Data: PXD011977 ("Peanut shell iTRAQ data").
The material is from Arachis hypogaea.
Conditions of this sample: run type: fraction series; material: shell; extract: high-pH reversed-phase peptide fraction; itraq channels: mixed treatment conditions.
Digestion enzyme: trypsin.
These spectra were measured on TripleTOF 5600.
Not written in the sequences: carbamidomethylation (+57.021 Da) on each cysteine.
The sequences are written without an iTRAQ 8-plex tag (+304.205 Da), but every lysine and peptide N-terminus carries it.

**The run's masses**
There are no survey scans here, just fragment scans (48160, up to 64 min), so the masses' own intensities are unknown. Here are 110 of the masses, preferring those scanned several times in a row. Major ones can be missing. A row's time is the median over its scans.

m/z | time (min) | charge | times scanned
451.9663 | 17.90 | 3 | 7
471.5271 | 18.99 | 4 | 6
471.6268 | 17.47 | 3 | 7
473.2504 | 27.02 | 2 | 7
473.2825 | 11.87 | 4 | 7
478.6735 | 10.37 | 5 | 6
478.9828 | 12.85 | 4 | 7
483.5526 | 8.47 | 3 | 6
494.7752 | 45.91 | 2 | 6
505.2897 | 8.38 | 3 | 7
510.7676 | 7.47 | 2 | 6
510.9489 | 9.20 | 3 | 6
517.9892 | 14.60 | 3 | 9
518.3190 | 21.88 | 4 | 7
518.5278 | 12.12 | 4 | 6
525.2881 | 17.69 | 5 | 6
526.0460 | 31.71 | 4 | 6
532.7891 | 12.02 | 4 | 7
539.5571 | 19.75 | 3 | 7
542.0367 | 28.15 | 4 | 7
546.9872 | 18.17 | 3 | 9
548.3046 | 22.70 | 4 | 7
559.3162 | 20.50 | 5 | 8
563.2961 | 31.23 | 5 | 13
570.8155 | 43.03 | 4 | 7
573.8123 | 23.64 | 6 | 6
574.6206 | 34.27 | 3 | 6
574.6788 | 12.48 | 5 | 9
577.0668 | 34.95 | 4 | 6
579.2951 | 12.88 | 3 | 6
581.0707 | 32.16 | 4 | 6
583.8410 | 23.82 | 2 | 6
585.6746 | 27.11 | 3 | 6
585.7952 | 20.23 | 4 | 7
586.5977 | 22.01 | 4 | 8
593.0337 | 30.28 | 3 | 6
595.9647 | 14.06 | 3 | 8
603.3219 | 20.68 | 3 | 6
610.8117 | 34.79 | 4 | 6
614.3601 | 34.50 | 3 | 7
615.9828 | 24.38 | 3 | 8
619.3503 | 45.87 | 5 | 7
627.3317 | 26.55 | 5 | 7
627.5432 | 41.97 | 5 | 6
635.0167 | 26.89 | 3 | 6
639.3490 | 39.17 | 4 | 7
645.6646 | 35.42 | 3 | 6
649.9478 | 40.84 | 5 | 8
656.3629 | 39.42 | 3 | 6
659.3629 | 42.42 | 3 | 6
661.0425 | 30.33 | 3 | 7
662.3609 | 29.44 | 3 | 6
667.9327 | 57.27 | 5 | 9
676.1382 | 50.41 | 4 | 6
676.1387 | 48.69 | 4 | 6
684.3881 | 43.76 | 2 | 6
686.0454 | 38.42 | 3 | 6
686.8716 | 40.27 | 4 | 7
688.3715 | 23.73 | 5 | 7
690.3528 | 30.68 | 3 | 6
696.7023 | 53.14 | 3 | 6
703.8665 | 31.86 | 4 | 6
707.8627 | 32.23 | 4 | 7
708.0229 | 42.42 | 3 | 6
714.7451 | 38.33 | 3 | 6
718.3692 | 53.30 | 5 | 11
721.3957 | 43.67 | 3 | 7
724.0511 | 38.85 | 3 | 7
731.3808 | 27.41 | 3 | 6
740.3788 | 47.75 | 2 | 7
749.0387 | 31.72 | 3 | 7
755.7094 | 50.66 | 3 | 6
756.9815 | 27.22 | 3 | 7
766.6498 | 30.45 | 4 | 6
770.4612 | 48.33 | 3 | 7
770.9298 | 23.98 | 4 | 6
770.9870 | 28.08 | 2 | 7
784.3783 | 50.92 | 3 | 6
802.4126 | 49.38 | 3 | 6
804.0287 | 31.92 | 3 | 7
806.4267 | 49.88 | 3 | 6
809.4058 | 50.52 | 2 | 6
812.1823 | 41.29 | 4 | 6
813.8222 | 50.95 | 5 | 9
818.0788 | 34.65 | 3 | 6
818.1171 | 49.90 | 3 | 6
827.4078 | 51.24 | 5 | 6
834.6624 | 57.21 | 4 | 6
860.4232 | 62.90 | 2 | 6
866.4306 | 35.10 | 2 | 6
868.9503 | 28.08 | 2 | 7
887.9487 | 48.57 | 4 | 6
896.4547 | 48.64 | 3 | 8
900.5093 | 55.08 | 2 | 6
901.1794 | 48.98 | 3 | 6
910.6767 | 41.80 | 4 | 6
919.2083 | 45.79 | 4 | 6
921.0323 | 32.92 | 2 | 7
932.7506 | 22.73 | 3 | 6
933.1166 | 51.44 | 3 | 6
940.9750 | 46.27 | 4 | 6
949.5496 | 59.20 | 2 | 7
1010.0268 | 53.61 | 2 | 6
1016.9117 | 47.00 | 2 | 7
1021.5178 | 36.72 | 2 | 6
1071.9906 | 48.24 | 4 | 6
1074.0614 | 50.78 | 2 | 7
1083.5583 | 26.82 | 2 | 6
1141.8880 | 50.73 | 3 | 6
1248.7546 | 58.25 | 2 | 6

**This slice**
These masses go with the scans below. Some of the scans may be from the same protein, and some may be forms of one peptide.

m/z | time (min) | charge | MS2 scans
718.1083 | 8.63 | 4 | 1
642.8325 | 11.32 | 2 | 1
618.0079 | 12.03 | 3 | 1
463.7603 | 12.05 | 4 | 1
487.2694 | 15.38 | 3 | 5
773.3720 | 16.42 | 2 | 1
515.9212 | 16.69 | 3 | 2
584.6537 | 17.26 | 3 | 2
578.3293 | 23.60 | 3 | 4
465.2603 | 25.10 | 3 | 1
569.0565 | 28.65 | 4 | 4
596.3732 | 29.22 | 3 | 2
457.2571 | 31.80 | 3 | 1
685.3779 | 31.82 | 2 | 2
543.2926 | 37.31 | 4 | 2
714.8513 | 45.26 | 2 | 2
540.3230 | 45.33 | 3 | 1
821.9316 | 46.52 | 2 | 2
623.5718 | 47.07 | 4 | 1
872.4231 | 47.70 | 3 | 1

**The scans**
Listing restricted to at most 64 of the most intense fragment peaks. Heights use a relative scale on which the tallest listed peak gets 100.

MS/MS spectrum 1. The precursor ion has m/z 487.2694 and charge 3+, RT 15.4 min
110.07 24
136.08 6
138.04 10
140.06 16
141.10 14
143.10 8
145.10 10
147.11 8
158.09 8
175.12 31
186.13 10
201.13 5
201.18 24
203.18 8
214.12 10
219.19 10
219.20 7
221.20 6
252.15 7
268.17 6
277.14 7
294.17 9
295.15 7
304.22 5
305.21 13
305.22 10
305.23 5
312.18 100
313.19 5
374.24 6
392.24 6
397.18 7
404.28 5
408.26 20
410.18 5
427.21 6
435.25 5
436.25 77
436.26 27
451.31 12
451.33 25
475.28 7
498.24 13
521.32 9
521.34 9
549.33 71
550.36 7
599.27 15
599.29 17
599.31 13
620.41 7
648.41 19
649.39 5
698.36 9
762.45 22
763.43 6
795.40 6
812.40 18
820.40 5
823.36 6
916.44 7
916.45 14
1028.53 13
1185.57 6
Fragment ions:
m/z 312.18: y2
m/z 436.25: b1
m/z 549.33: b2
m/z 175.12: y1
m/z 110.07: immonium H
m/z 762.45: b4
m/z 408.26: a1
m/z 648.41: b3
m/z 812.40: y7
m/z 599.29: y5
m/z 498.24: y4
m/z 305.21: whole tag
m/z 214.12: int. VN
m/z 698.36: y6
m/z 521.34: a2
m/z 158.09: y1-NH3
m/z 620.41: a3
m/z 295.15: y2-NH3
m/z 427.21: y3
m/z 410.18: y3-NH3
Ranking:
1) MLVNVTADHR	secure
Source protein: Dihydrolipoamide acetyltransferase component of pyruvate dehydrogenase complex (DS421_19g671500, A0A6B9VDK1)

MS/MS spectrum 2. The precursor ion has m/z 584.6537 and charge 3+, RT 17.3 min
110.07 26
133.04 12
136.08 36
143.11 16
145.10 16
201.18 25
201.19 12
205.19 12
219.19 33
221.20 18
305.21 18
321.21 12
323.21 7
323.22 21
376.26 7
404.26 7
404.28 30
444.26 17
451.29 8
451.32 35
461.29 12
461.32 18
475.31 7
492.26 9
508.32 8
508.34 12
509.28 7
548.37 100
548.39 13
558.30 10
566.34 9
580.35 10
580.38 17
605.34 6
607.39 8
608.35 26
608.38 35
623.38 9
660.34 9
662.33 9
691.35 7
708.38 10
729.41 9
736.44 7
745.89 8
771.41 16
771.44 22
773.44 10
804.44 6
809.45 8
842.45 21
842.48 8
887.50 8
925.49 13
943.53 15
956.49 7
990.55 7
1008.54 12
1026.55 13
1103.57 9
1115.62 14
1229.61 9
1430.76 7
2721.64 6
Fragment ions:
m/z 548.37: y2
m/z 136.08: immonium Y
m/z 608.38: b3
m/z 404.28: b1
m/z 771.44: b4
m/z 580.38: a3
m/z 943.53: b6
m/z 133.04: immonium C(cam)
m/z 809.45: y4
m/z 842.48: b5
Ranking:
1) VGFYATTCPK	secure
Source protein: Peroxidase (Ahy_A10g050804, A0A445BAJ7)

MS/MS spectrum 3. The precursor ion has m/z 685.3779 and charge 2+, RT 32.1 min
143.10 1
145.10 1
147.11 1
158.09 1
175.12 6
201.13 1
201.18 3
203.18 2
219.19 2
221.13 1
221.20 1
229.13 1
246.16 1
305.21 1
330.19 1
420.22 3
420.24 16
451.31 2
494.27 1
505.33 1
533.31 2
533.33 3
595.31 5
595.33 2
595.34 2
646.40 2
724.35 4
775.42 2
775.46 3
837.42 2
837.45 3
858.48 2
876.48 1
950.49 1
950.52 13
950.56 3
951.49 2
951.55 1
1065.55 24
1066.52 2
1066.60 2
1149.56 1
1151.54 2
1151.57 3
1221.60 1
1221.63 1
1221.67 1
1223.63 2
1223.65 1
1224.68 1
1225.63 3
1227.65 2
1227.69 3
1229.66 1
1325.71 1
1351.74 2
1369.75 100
Fragment ions:
m/z 1369.75: p
m/z 420.24: b1
m/z 950.52: y8
m/z 175.12: y1
m/z 595.31: y5
m/z 724.35: y6
m/z 775.46: b4
m/z 837.45: y7
m/z 533.33: b2
m/z 646.40: b3
m/z 858.48: b5-H2O
m/z 158.09: y1-NH3
m/z 876.48: b5
m/z 494.27: y4
m/z 229.13: y2-NH3
m/z 505.33: a2
m/z 246.16: y2
Ranking:
1) DLLETFTAR	secure
Source protein: Uncharacterized protein (Ahy_B03g067675, A0A445A7Q0)

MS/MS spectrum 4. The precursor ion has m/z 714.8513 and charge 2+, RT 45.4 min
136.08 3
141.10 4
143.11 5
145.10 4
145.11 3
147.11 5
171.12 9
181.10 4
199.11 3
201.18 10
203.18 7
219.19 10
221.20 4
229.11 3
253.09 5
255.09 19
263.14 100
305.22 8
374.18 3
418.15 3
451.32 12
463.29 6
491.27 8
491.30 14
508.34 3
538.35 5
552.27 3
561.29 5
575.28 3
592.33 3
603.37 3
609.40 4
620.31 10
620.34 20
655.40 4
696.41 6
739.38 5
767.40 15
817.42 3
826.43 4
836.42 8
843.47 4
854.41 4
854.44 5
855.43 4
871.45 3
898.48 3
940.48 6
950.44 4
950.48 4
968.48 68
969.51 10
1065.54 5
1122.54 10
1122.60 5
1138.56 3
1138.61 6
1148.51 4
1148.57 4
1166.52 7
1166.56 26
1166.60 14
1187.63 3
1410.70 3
Fragment ions:
m/z 263.14: y2
m/z 968.48: b5
m/z 1166.56: b7
m/z 620.34: b2
m/z 767.40: b3
m/z 491.30: b1
m/z 836.42: b4-H2O
m/z 854.44: b4
m/z 1065.54: b6
m/z 1148.57: b7-H2O
m/z 950.48: b5-H2O
m/z 592.33: a2
m/z 575.28: y5
Ranking:
1) WEFSNPTPF	secure
Source protein: proline--tRNA ligase (Ahy_B06g080798, A0A444YJ19)

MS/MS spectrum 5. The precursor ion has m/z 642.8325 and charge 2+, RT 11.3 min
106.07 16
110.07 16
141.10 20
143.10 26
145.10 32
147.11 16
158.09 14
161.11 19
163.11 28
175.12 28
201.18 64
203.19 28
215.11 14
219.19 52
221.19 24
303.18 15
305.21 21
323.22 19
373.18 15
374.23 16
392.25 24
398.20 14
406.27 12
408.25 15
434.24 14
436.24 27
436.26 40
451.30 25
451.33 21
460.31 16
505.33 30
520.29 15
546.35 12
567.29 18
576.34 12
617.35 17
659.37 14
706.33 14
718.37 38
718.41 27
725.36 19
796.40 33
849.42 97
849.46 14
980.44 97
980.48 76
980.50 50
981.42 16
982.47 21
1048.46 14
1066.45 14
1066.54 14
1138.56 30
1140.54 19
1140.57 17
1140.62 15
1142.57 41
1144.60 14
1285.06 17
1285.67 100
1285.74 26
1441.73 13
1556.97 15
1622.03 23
Fragment ions:
m/z 849.42: y9
m/z 718.37: y8
m/z 796.40: b5
m/z 175.12: y1
m/z 725.36: b4
m/z 567.29: b2
m/z 373.18: y4-NH3
m/z 408.25: a1
m/z 303.18: y3
m/z 215.11: y2-NH3
m/z 158.09: y1-NH3
Ranking:
1) MMTGAVSAGR	secure
Source protein: RRM domain-containing protein (Ahy_A03g011316, A0A445DQD6)

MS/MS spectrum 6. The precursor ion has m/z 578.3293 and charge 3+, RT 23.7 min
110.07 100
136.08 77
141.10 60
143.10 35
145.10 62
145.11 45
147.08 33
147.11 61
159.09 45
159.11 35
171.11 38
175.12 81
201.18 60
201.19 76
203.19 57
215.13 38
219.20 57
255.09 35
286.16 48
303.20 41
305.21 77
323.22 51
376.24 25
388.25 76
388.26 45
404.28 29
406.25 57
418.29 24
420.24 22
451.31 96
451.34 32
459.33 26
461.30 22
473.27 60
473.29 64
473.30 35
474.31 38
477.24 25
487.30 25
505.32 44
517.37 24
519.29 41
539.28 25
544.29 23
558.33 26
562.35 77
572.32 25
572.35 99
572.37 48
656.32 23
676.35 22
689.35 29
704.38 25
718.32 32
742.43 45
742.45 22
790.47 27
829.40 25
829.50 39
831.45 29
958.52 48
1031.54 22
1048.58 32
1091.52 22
Fragment ions:
m/z 572.35: y5
m/z 175.12: y1
m/z 562.35: b3
m/z 473.29: y4
m/z 406.25: y8-H2O²⁺
m/z 505.32: b2
m/z 829.50: y8
m/z 1048.58: b8
m/z 790.47: b5
m/z 572.32: p-H2O³⁺
m/z 742.45: y7
m/z 1031.54: b8-NH3
Ranking:
1) TVGLDNSGLVGLQR	secure
Source protein: t-SNARE coiled-coil homology domain-containing protein (Ahy_A01g004673, A0A445EWR8)

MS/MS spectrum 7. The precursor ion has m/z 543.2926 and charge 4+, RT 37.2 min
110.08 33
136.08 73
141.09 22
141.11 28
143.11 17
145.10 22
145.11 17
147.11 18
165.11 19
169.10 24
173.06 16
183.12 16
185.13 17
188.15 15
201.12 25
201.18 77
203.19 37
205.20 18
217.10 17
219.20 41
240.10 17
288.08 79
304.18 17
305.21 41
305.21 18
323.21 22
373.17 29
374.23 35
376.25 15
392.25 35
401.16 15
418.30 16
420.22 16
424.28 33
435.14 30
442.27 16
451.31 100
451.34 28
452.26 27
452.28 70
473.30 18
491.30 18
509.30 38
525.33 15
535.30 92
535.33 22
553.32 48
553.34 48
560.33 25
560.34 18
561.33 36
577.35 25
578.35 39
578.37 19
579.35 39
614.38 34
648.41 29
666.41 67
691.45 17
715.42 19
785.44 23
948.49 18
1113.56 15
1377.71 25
Fragment ions:
m/z 451.31: y1
m/z 288.08: int. DGD
m/z 136.08: immonium Y
m/z 452.28: b1
m/z 666.41: b3
m/z 553.34: b2
m/z 305.21: whole tag
m/z 614.38: y2
m/z 424.28: a1
m/z 648.41: b3-H2O
m/z 535.33: b2-H2O
m/z 401.16: int. DGDI
m/z 525.33: a2
Ranking:
1) FTLFDGDISQQYK	probable
Source protein: Bet v I/Major latex protein domain-containing protein (Ahy_B08g090121, A0A444XZI9)

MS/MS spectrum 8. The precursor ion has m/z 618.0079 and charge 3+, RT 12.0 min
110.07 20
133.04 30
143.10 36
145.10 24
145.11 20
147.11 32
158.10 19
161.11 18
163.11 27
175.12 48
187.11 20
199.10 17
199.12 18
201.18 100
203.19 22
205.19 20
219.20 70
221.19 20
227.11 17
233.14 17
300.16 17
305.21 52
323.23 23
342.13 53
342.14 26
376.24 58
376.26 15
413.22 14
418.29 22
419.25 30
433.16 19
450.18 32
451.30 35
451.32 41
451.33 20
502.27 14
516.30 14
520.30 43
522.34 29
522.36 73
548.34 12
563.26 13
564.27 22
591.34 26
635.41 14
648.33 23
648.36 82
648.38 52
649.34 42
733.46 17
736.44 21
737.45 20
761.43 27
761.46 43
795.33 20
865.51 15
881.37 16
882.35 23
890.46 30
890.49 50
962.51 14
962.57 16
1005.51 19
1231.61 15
Fragment ions:
m/z 648.36: b4
m/z 522.36: y2
m/z 342.13: int. PED
m/z 305.21: whole tag
m/z 890.49: b6
m/z 520.30: b2
m/z 761.46: b5
m/z 451.32: y1
m/z 419.25: b1
m/z 591.34: b3
m/z 736.44: y4
m/z 1231.61: b9
Ranking:
1) NTAGIEPEDVAK	secure
Source protein: Glycine cleavage system P protein (Ahy_B06g085827, A0A444YVR3)

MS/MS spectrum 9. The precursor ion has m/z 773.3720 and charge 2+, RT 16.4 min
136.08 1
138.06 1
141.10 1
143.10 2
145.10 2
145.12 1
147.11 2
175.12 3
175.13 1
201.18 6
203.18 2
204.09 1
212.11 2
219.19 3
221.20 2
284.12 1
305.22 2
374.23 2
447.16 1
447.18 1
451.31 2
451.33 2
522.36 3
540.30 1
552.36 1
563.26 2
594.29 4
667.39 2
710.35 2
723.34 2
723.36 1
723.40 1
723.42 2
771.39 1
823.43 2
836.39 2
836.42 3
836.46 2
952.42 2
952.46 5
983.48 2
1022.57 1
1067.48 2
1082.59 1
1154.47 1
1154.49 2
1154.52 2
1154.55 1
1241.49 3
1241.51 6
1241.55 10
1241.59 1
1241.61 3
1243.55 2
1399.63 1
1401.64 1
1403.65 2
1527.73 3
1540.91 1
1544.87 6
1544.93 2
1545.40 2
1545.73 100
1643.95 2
Fragment ions:
m/z 952.46: y7
m/z 594.29: b3
m/z 175.12: y1
m/z 836.42: b5
m/z 563.26: y4
m/z 823.43: y6
m/z 983.48: b6
m/z 1154.52: y9
m/z 723.34: b4
m/z 1067.48: y8
m/z 447.16: y3-NH3
Ranking:
1) SSDEIFVCER	probable
Source protein: Thionin-like protein (Ahy_A08g040635, A0A444XYW6)

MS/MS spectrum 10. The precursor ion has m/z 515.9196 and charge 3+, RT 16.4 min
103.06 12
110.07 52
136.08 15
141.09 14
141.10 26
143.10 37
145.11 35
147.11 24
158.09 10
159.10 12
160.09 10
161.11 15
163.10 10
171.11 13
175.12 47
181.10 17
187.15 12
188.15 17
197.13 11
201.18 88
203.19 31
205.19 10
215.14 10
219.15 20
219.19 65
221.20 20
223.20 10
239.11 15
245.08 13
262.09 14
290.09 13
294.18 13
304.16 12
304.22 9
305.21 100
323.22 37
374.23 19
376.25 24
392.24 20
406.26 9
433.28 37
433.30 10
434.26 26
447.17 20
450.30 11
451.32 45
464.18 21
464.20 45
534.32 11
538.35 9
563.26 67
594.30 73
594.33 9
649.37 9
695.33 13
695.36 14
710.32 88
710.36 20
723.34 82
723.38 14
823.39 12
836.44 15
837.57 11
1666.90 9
Same neutral mass as scan 9, at another charge and at about the same time. Recurring here: scan 9's b3, b4, y1 and y4.
Fragment ions:
m/z 305.21: whole tag
m/z 710.32: y5
m/z 723.34: b4
m/z 594.30: b3
m/z 563.26: y4
m/z 175.12: y1
m/z 464.20: y3
m/z 392.24: b1
m/z 447.17: y3-NH3
m/z 836.44: b5
m/z 304.16: y2
m/z 158.09: y1-NH3
Ranking:
1) SSDEIFVCER	secure
Source protein: Thionin-like protein (Ahy_A08g040635, A0A444XYW6)

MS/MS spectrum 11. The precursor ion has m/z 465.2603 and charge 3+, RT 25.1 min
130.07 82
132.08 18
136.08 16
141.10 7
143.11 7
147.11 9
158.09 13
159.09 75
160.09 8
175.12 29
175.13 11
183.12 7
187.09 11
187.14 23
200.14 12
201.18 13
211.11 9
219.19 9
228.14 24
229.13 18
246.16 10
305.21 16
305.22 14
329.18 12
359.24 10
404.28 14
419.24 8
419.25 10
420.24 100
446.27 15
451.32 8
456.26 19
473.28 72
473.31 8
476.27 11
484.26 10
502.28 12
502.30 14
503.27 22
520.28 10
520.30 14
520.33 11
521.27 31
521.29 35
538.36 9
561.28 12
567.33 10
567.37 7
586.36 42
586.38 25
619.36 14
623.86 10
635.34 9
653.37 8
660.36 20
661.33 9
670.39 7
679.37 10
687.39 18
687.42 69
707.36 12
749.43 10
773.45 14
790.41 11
Fragment ions:
m/z 420.24: b1
m/z 159.09: immonium W
m/z 473.28: y4
m/z 687.42: y6
m/z 586.36: y5
m/z 521.29: b2
m/z 175.12: y1
m/z 503.27: b2-H2O
m/z 456.26: y4-NH3
m/z 229.13: y2-NH3
m/z 158.09: y1-NH3
m/z 707.36: b3
m/z 329.18: int. TIN
m/z 790.41: b4-H2O
m/z 359.24: y3
m/z 679.37: a3
m/z 670.39: y6-NH3
Ranking:
1) DTWTINLAR	secure
Source protein: Leucine-rich repeat-containing N-terminal plant-type domain-containing protein (Ahy_B03g062141, A0A444ZT34)

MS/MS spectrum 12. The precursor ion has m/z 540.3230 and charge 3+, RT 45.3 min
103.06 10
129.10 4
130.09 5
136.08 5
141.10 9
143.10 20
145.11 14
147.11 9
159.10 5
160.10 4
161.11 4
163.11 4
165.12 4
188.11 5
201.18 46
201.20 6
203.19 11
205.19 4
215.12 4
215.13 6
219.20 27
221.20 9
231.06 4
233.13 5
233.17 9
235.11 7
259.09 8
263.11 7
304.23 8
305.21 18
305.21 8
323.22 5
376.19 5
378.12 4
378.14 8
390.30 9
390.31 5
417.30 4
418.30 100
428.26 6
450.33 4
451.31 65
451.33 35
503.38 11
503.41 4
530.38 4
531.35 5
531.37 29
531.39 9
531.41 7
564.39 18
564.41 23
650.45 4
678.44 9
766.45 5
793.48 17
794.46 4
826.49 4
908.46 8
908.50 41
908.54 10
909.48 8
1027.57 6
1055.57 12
Fragment ions:
m/z 418.30: b1
m/z 451.31: y1
m/z 908.50: b5
m/z 531.37: b2
m/z 564.41: y2
m/z 793.48: b4
m/z 1055.57: b6
m/z 503.38: a2
m/z 678.44: b3
m/z 390.30: a1
m/z 305.21: whole tag
m/z 1027.57: a6
m/z 231.06: int. DD
m/z 826.49: y4
m/z 650.45: a3
Ranking:
1) LLFDDFIK	secure
Source protein: Hydroxymethylglutaryl-CoA synthase (Ahy_B05g079165, A0A444Z990)

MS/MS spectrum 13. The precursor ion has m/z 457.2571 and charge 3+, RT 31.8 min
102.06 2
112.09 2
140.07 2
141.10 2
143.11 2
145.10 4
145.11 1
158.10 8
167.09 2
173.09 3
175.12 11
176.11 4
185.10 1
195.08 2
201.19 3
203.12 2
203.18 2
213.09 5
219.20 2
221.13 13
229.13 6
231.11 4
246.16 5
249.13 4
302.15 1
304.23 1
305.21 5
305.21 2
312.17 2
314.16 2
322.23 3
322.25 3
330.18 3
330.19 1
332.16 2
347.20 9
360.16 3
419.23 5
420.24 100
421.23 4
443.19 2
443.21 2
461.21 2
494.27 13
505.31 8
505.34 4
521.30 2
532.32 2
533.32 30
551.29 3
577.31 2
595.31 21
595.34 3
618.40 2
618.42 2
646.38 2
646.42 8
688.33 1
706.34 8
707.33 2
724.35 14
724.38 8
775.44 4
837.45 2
Same neutral mass as scan 3, at another charge and at about the same time. Shared peaks include scan 3's b3, b4, y1, y2, y4, y5, y6 and y7.
Fragment ions:
m/z 420.24: b1
m/z 533.32: b2
m/z 595.31: y5
m/z 724.35: y6
m/z 494.27: y4
m/z 221.13: int. TF-CO
m/z 175.12: y1
m/z 347.20: y3
m/z 706.34: y6-H2O
m/z 646.42: b3
m/z 229.13: y2-NH3
m/z 246.16: y2
m/z 419.23: y7²⁺
m/z 231.11: int. TF-H2O
m/z 249.13: int. TF
m/z 145.10: int. TA-CO
m/z 505.34: a2
m/z 775.44: b4
m/z 330.18: y3-NH3
m/z 173.09: int. TA
m/z 305.21: whole tag
m/z 837.45: y7
m/z 577.31: y5-H2O
m/z 707.33: y6-NH3
m/z 618.42: a3
Ranking:
1) DLLETFTAR	secure
Source protein: Uncharacterized protein (Ahy_B03g067675, A0A445A7Q0)

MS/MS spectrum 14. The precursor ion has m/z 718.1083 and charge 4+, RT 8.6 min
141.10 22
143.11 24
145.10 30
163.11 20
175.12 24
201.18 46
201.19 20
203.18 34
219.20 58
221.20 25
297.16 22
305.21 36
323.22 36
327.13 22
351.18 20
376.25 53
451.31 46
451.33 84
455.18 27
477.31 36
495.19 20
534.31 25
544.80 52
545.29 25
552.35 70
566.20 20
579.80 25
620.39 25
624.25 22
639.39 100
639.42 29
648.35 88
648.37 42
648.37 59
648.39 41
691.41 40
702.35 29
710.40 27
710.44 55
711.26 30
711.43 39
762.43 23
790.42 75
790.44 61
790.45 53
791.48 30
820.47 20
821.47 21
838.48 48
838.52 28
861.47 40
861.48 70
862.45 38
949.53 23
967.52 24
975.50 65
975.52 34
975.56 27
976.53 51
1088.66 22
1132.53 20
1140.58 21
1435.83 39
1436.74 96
Fragment ions:
m/z 639.39: y3
m/z 451.33: y1
m/z 790.44: b6
m/z 710.44: y4
m/z 376.25: b1
m/z 838.48: y5
m/z 648.37: b4
m/z 861.47: b7
m/z 477.31: b2
m/z 975.52: b8
m/z 702.35: y10-H2O²⁺
m/z 967.52: y6
m/z 949.53: y6-H2O
m/z 327.13: int. PDN
m/z 821.47: y5-NH3
m/z 820.47: y5-H2O
Ranking:
1) ATGNAAANLSESGPDNQEQASTK	probable
Source protein: E3 UFM1-protein ligase 1 homolog (Ahy_B03g068445, A0A445A9Q6)

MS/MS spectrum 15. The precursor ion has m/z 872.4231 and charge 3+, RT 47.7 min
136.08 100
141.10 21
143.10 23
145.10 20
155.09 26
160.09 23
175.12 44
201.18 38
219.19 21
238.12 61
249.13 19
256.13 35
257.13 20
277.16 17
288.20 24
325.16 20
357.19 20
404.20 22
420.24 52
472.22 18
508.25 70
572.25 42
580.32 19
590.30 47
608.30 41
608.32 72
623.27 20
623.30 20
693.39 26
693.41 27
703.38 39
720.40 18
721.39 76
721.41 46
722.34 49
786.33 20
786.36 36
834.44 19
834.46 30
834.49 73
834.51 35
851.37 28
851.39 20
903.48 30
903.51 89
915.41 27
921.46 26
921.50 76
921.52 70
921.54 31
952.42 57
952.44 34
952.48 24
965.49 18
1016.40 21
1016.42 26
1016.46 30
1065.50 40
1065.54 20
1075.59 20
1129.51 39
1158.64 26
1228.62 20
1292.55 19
Fragment ions:
m/z 136.08: immonium Y
m/z 903.51: b6-H2O
m/z 834.49: b5
m/z 608.32: b3
m/z 508.25: y4-CH4SO
m/z 921.52: b6
m/z 420.24: b1
m/z 722.34: y6-CH4SO
m/z 590.30: b3-H2O
m/z 721.41: b4
m/z 175.12: y1
m/z 572.25: y4
m/z 703.38: b4-H2O
m/z 1129.51: y9
m/z 786.36: y6
m/z 256.13: int. PGT
m/z 1016.42: y8
m/z 1158.64: b9-H2O
m/z 851.39: y7-CH4SO
m/z 1075.59: b8
m/z 580.32: a3
Ranking:
1) DTSLLSPGTFYLTEVDSM[+15.9949]YR	secure
Source protein: Hydroxymethylglutaryl-CoA synthase (Ahy_B05g079165, A0A444Z990)

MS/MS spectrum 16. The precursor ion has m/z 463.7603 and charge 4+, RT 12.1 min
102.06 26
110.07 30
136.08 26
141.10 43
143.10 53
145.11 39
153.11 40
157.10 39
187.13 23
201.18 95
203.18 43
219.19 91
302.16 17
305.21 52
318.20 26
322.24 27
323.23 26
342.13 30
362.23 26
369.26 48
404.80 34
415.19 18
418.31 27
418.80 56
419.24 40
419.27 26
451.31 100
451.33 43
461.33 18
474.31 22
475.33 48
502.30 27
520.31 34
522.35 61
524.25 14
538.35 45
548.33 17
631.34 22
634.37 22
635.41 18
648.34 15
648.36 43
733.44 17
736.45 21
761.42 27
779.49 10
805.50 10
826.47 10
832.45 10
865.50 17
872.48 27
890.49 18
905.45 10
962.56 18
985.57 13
The same neutral mass as scan 8, in a different charge state and at about the same time. Shared peaks include that scan's b2, b4, b6, y1, y2 and y4.
Fragment ions:
m/z 451.31: y1
m/z 522.35: y2
m/z 305.21: whole tag
m/z 648.36: b4
m/z 520.31: b2
m/z 342.13: int. PED
m/z 872.48: b6-H2O
m/z 502.30: b2-H2O
m/z 102.06: immonium E
m/z 631.34: b4-NH3
m/z 736.45: y4
m/z 962.56: y6
m/z 890.49: b6
m/z 865.50: y5
Ranking:
1) NTAGIEPEDVAK	secure
Source protein: Glycine cleavage system P protein (Ahy_B06g085827, A0A444YVR3)

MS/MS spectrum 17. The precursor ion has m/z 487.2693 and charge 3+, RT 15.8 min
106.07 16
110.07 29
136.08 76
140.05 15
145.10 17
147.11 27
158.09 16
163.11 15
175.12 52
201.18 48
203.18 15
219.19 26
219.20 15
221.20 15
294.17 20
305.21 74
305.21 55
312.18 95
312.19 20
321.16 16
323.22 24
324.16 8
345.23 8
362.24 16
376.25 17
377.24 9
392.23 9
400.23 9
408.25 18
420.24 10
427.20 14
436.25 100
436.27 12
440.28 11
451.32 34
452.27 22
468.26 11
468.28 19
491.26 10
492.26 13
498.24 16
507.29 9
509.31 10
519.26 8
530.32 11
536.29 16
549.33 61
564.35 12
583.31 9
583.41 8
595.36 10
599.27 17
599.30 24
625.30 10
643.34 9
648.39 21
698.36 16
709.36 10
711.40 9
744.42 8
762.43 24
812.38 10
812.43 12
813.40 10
The same precursor as scan 1 and at about the same time. Shared peaks include scan 1's b1, b2, y1, y2, y3, y4 and y6.
Fragment ions:
m/z 436.25: b1
m/z 312.18: y2
m/z 549.33: b2
m/z 305.21: whole tag
m/z 175.12: y1
m/z 110.07: immonium H
m/z 294.17: y2-H2O
m/z 408.25: a1
m/z 498.24: y4
m/z 158.09: y1-NH3
m/z 698.36: y6
m/z 427.20: y3
m/z 643.34: b9²⁺
m/z 744.42: b4-H2O
Ranking:
1) MLVNVTADHR	secure
Source protein: Dihydrolipoamide acetyltransferase component of pyruvate dehydrogenase complex (DS421_19g671500, A0A6B9VDK1)

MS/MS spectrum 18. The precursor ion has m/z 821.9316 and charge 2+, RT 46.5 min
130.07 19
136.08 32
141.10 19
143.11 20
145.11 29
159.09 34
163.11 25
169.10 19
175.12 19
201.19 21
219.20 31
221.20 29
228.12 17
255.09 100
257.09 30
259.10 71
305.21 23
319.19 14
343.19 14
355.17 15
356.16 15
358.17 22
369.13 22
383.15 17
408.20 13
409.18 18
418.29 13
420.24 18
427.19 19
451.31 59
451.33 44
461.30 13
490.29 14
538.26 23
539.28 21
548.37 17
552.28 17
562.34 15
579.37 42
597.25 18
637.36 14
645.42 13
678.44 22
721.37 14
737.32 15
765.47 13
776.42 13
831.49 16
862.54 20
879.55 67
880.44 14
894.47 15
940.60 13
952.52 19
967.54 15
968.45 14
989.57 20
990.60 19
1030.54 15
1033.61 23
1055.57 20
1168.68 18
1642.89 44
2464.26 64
Fragment ions: none made
Ranking: none found

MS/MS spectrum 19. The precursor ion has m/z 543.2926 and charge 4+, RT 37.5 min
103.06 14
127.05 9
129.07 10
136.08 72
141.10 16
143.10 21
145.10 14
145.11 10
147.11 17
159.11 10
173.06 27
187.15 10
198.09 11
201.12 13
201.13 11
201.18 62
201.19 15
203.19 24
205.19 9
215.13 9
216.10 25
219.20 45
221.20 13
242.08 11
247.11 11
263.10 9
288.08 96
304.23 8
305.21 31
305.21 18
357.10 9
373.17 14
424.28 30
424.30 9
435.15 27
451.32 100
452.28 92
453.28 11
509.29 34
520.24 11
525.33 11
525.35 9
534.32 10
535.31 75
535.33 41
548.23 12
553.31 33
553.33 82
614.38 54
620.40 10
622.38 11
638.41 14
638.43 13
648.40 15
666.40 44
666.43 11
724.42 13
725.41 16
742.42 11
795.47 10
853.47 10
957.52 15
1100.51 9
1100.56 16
Same precursor as scan 7 and at about the same time. The peaks in common include that scan's b1, b2, b3, y1 and y2.
Fragment ions:
m/z 451.32: y1
m/z 288.08: int. DGD
m/z 452.28: b1
m/z 553.33: b2
m/z 535.31: b2-H2O
m/z 136.08: immonium Y
m/z 614.38: y2
m/z 666.40: b3
m/z 424.28: a1
m/z 435.15: int. FDGD
m/z 305.21: whole tag
m/z 1100.56: b7
m/z 725.41: y3-NH3
m/z 957.52: y5
m/z 648.40: b3-H2O
m/z 638.41: a3
m/z 373.17: int. GDIS
m/z 201.12: int. IS
m/z 724.42: y3-H2O
m/z 525.33: a2
m/z 795.47: b4-H2O
m/z 853.47: y4-NH3
m/z 263.10: int. FD
Ranking:
1) FTLFDGDISQQYK	secure
Source protein: Bet v I/Major latex protein domain-containing protein (Ahy_B08g090121, A0A444XZI9)

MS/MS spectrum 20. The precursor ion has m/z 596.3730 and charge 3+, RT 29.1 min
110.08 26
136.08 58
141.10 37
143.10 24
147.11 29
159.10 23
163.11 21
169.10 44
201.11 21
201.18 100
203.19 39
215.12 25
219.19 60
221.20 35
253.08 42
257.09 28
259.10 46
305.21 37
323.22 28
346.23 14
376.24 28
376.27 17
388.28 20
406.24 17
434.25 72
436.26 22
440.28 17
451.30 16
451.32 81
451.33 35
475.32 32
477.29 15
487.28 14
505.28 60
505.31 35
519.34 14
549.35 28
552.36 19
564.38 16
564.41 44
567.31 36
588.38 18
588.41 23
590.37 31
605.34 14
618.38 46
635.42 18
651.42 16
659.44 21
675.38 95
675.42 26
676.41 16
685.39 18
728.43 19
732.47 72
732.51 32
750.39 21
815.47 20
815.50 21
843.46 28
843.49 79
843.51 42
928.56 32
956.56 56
Fragment ions:
m/z 451.32: y1
m/z 843.49: b6
m/z 434.25: b1
m/z 732.47: y4
m/z 505.28: b2
m/z 956.56: b7
m/z 618.38: b3
m/z 564.41: y2
m/z 305.21: whole tag
m/z 590.37: p-H2O³⁺
m/z 477.29: a2
m/z 487.28: b2-H2O
Ranking:
1) EAIGPALVPALK	secure
Source protein: UDP-arabinopyranose mutase (Ahy_A04g018072, A0A445DCU5)

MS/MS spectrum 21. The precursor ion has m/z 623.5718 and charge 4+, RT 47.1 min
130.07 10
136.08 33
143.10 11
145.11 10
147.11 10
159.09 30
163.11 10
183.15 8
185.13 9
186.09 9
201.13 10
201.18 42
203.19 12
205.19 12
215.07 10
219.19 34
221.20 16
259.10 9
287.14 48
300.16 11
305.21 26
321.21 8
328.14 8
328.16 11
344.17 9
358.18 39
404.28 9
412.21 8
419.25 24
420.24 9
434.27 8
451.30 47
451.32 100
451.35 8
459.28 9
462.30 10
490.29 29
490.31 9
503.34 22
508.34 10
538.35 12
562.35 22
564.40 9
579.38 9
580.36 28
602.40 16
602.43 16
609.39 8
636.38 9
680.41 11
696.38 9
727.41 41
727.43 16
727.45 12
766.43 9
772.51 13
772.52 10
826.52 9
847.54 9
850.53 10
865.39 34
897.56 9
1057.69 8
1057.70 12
Fragment ions:
m/z 451.32: y1
m/z 865.39: b5
m/z 136.08: immonium Y
m/z 159.09: immonium W
m/z 490.29: b2
m/z 419.25: b1
m/z 562.35: y2-NH3
m/z 462.30: a2
m/z 850.53: y5
m/z 579.38: y2
Ranking:
1) NAMEDWGELYQGLTQK	probable
Source protein: Uncharacterized protein (Ahy_B10g106298, A0A444XAH7)

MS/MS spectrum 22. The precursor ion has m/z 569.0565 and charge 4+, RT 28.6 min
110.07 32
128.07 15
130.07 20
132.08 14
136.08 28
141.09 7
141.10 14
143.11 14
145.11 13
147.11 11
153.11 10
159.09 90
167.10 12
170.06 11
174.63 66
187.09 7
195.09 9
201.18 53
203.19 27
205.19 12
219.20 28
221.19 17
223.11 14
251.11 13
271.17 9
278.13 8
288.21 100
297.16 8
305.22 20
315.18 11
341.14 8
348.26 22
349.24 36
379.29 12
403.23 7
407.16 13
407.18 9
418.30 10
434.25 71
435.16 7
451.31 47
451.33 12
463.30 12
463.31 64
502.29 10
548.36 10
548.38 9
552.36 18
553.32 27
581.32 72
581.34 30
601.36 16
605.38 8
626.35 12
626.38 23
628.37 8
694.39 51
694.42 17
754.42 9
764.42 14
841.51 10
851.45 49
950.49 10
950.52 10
Fragment ions:
m/z 581.32: b2
m/z 434.25: b1
m/z 694.39: b3
m/z 451.31: y1
m/z 110.07: immonium H
m/z 553.32: a2
m/z 552.36: y2
m/z 841.51: y5
m/z 605.38: y3-H2O
Ranking:
1) EFLWQEGHTAFATK	probable
Source protein: proline--tRNA ligase (Ahy_B06g080798, A0A444YJ19)

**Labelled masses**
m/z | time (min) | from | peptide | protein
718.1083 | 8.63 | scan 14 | ATGNAAANLSESGPDNQEQASTK | E3 UFM1-protein ligase 1 homolog (A0A445A9Q6)
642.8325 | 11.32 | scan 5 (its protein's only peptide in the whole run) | MMTGAVSAGR | RRM domain-containing protein (A0A445DQD6) (rests on one peptide)
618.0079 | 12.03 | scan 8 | NTAGIEPEDVAK | Glycine cleavage system P protein (A0A444YVR3)
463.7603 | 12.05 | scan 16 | NTAGIEPEDVAK | Glycine cleavage system P protein (A0A444YVR3)
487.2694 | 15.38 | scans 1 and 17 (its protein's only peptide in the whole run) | MLVNVTADHR | Dihydrolipoamide acetyltransferase component of pyruvate dehydrogenase complex (A0A6B9VDK1) (rests on one peptide)
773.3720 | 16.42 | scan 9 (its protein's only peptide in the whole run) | SSDEIFVCER | Thionin-like protein (A0A444XYW6) (rests on one peptide)
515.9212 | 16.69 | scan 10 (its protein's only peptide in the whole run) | SSDEIFVCER | Thionin-like protein (A0A444XYW6) (rests on one peptide)
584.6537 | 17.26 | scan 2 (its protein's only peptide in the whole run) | VGFYATTCPK | Peroxidase (A0A445BAJ7) (rests on one peptide)
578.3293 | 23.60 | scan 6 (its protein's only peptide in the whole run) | TVGLDNSGLVGLQR | t-SNARE coiled-coil homology domain-containing protein (A0A445EWR8) (rests on one peptide)
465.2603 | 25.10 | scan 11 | DTWTINLAR | Leucine-rich repeat-containing N-terminal plant-type domain-containing protein (A0A444ZT34)
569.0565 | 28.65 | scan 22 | EFLWQEGHTAFATK | proline--tRNA ligase (A0A444YJ19)
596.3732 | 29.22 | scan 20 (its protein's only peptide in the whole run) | EAIGPALVPALK | UDP-arabinopyranose mutase (A0A445DCU5) (rests on one peptide)
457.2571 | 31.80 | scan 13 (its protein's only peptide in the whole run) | DLLETFTAR | Uncharacterized protein (A0A445A7Q0) (rests on one peptide)
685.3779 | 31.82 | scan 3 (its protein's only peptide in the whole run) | DLLETFTAR | Uncharacterized protein (A0A445A7Q0) (rests on one peptide)
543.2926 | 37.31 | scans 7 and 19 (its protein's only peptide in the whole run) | FTLFDGDISQQYK | Bet v I/Major latex protein domain-containing protein (A0A444XZI9) (rests on one peptide)
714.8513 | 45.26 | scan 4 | WEFSNPTPF | proline--tRNA ligase (A0A444YJ19)
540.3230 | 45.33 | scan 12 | LLFDDFIK | Hydroxymethylglutaryl-CoA synthase (A0A444Z990)
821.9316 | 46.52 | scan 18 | no label | -
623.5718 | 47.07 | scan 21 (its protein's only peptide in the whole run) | NAMEDWGELYQGLTQK | Uncharacterized protein (A0A444XAH7) (rests on one peptide)
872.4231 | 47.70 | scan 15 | DTSLLSPGTFYLTEVDSM[+15.9949]YR | Hydroxymethylglutaryl-CoA synthase (A0A444Z990)

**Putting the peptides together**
- Scans 4 and 22: 2 peptides of proline--tRNA ligase (Ahy_B06g080798, A0A444YJ19). These scans cover residues 166-174 and 179-192 of its 530 residues.
- Scans 12 and 15: 2 peptides of Hydroxymethylglutaryl-CoA synthase (Ahy_B05g079165, A0A444Z990). These scans cover residues 261-268 and 424-443 of its 467 residues.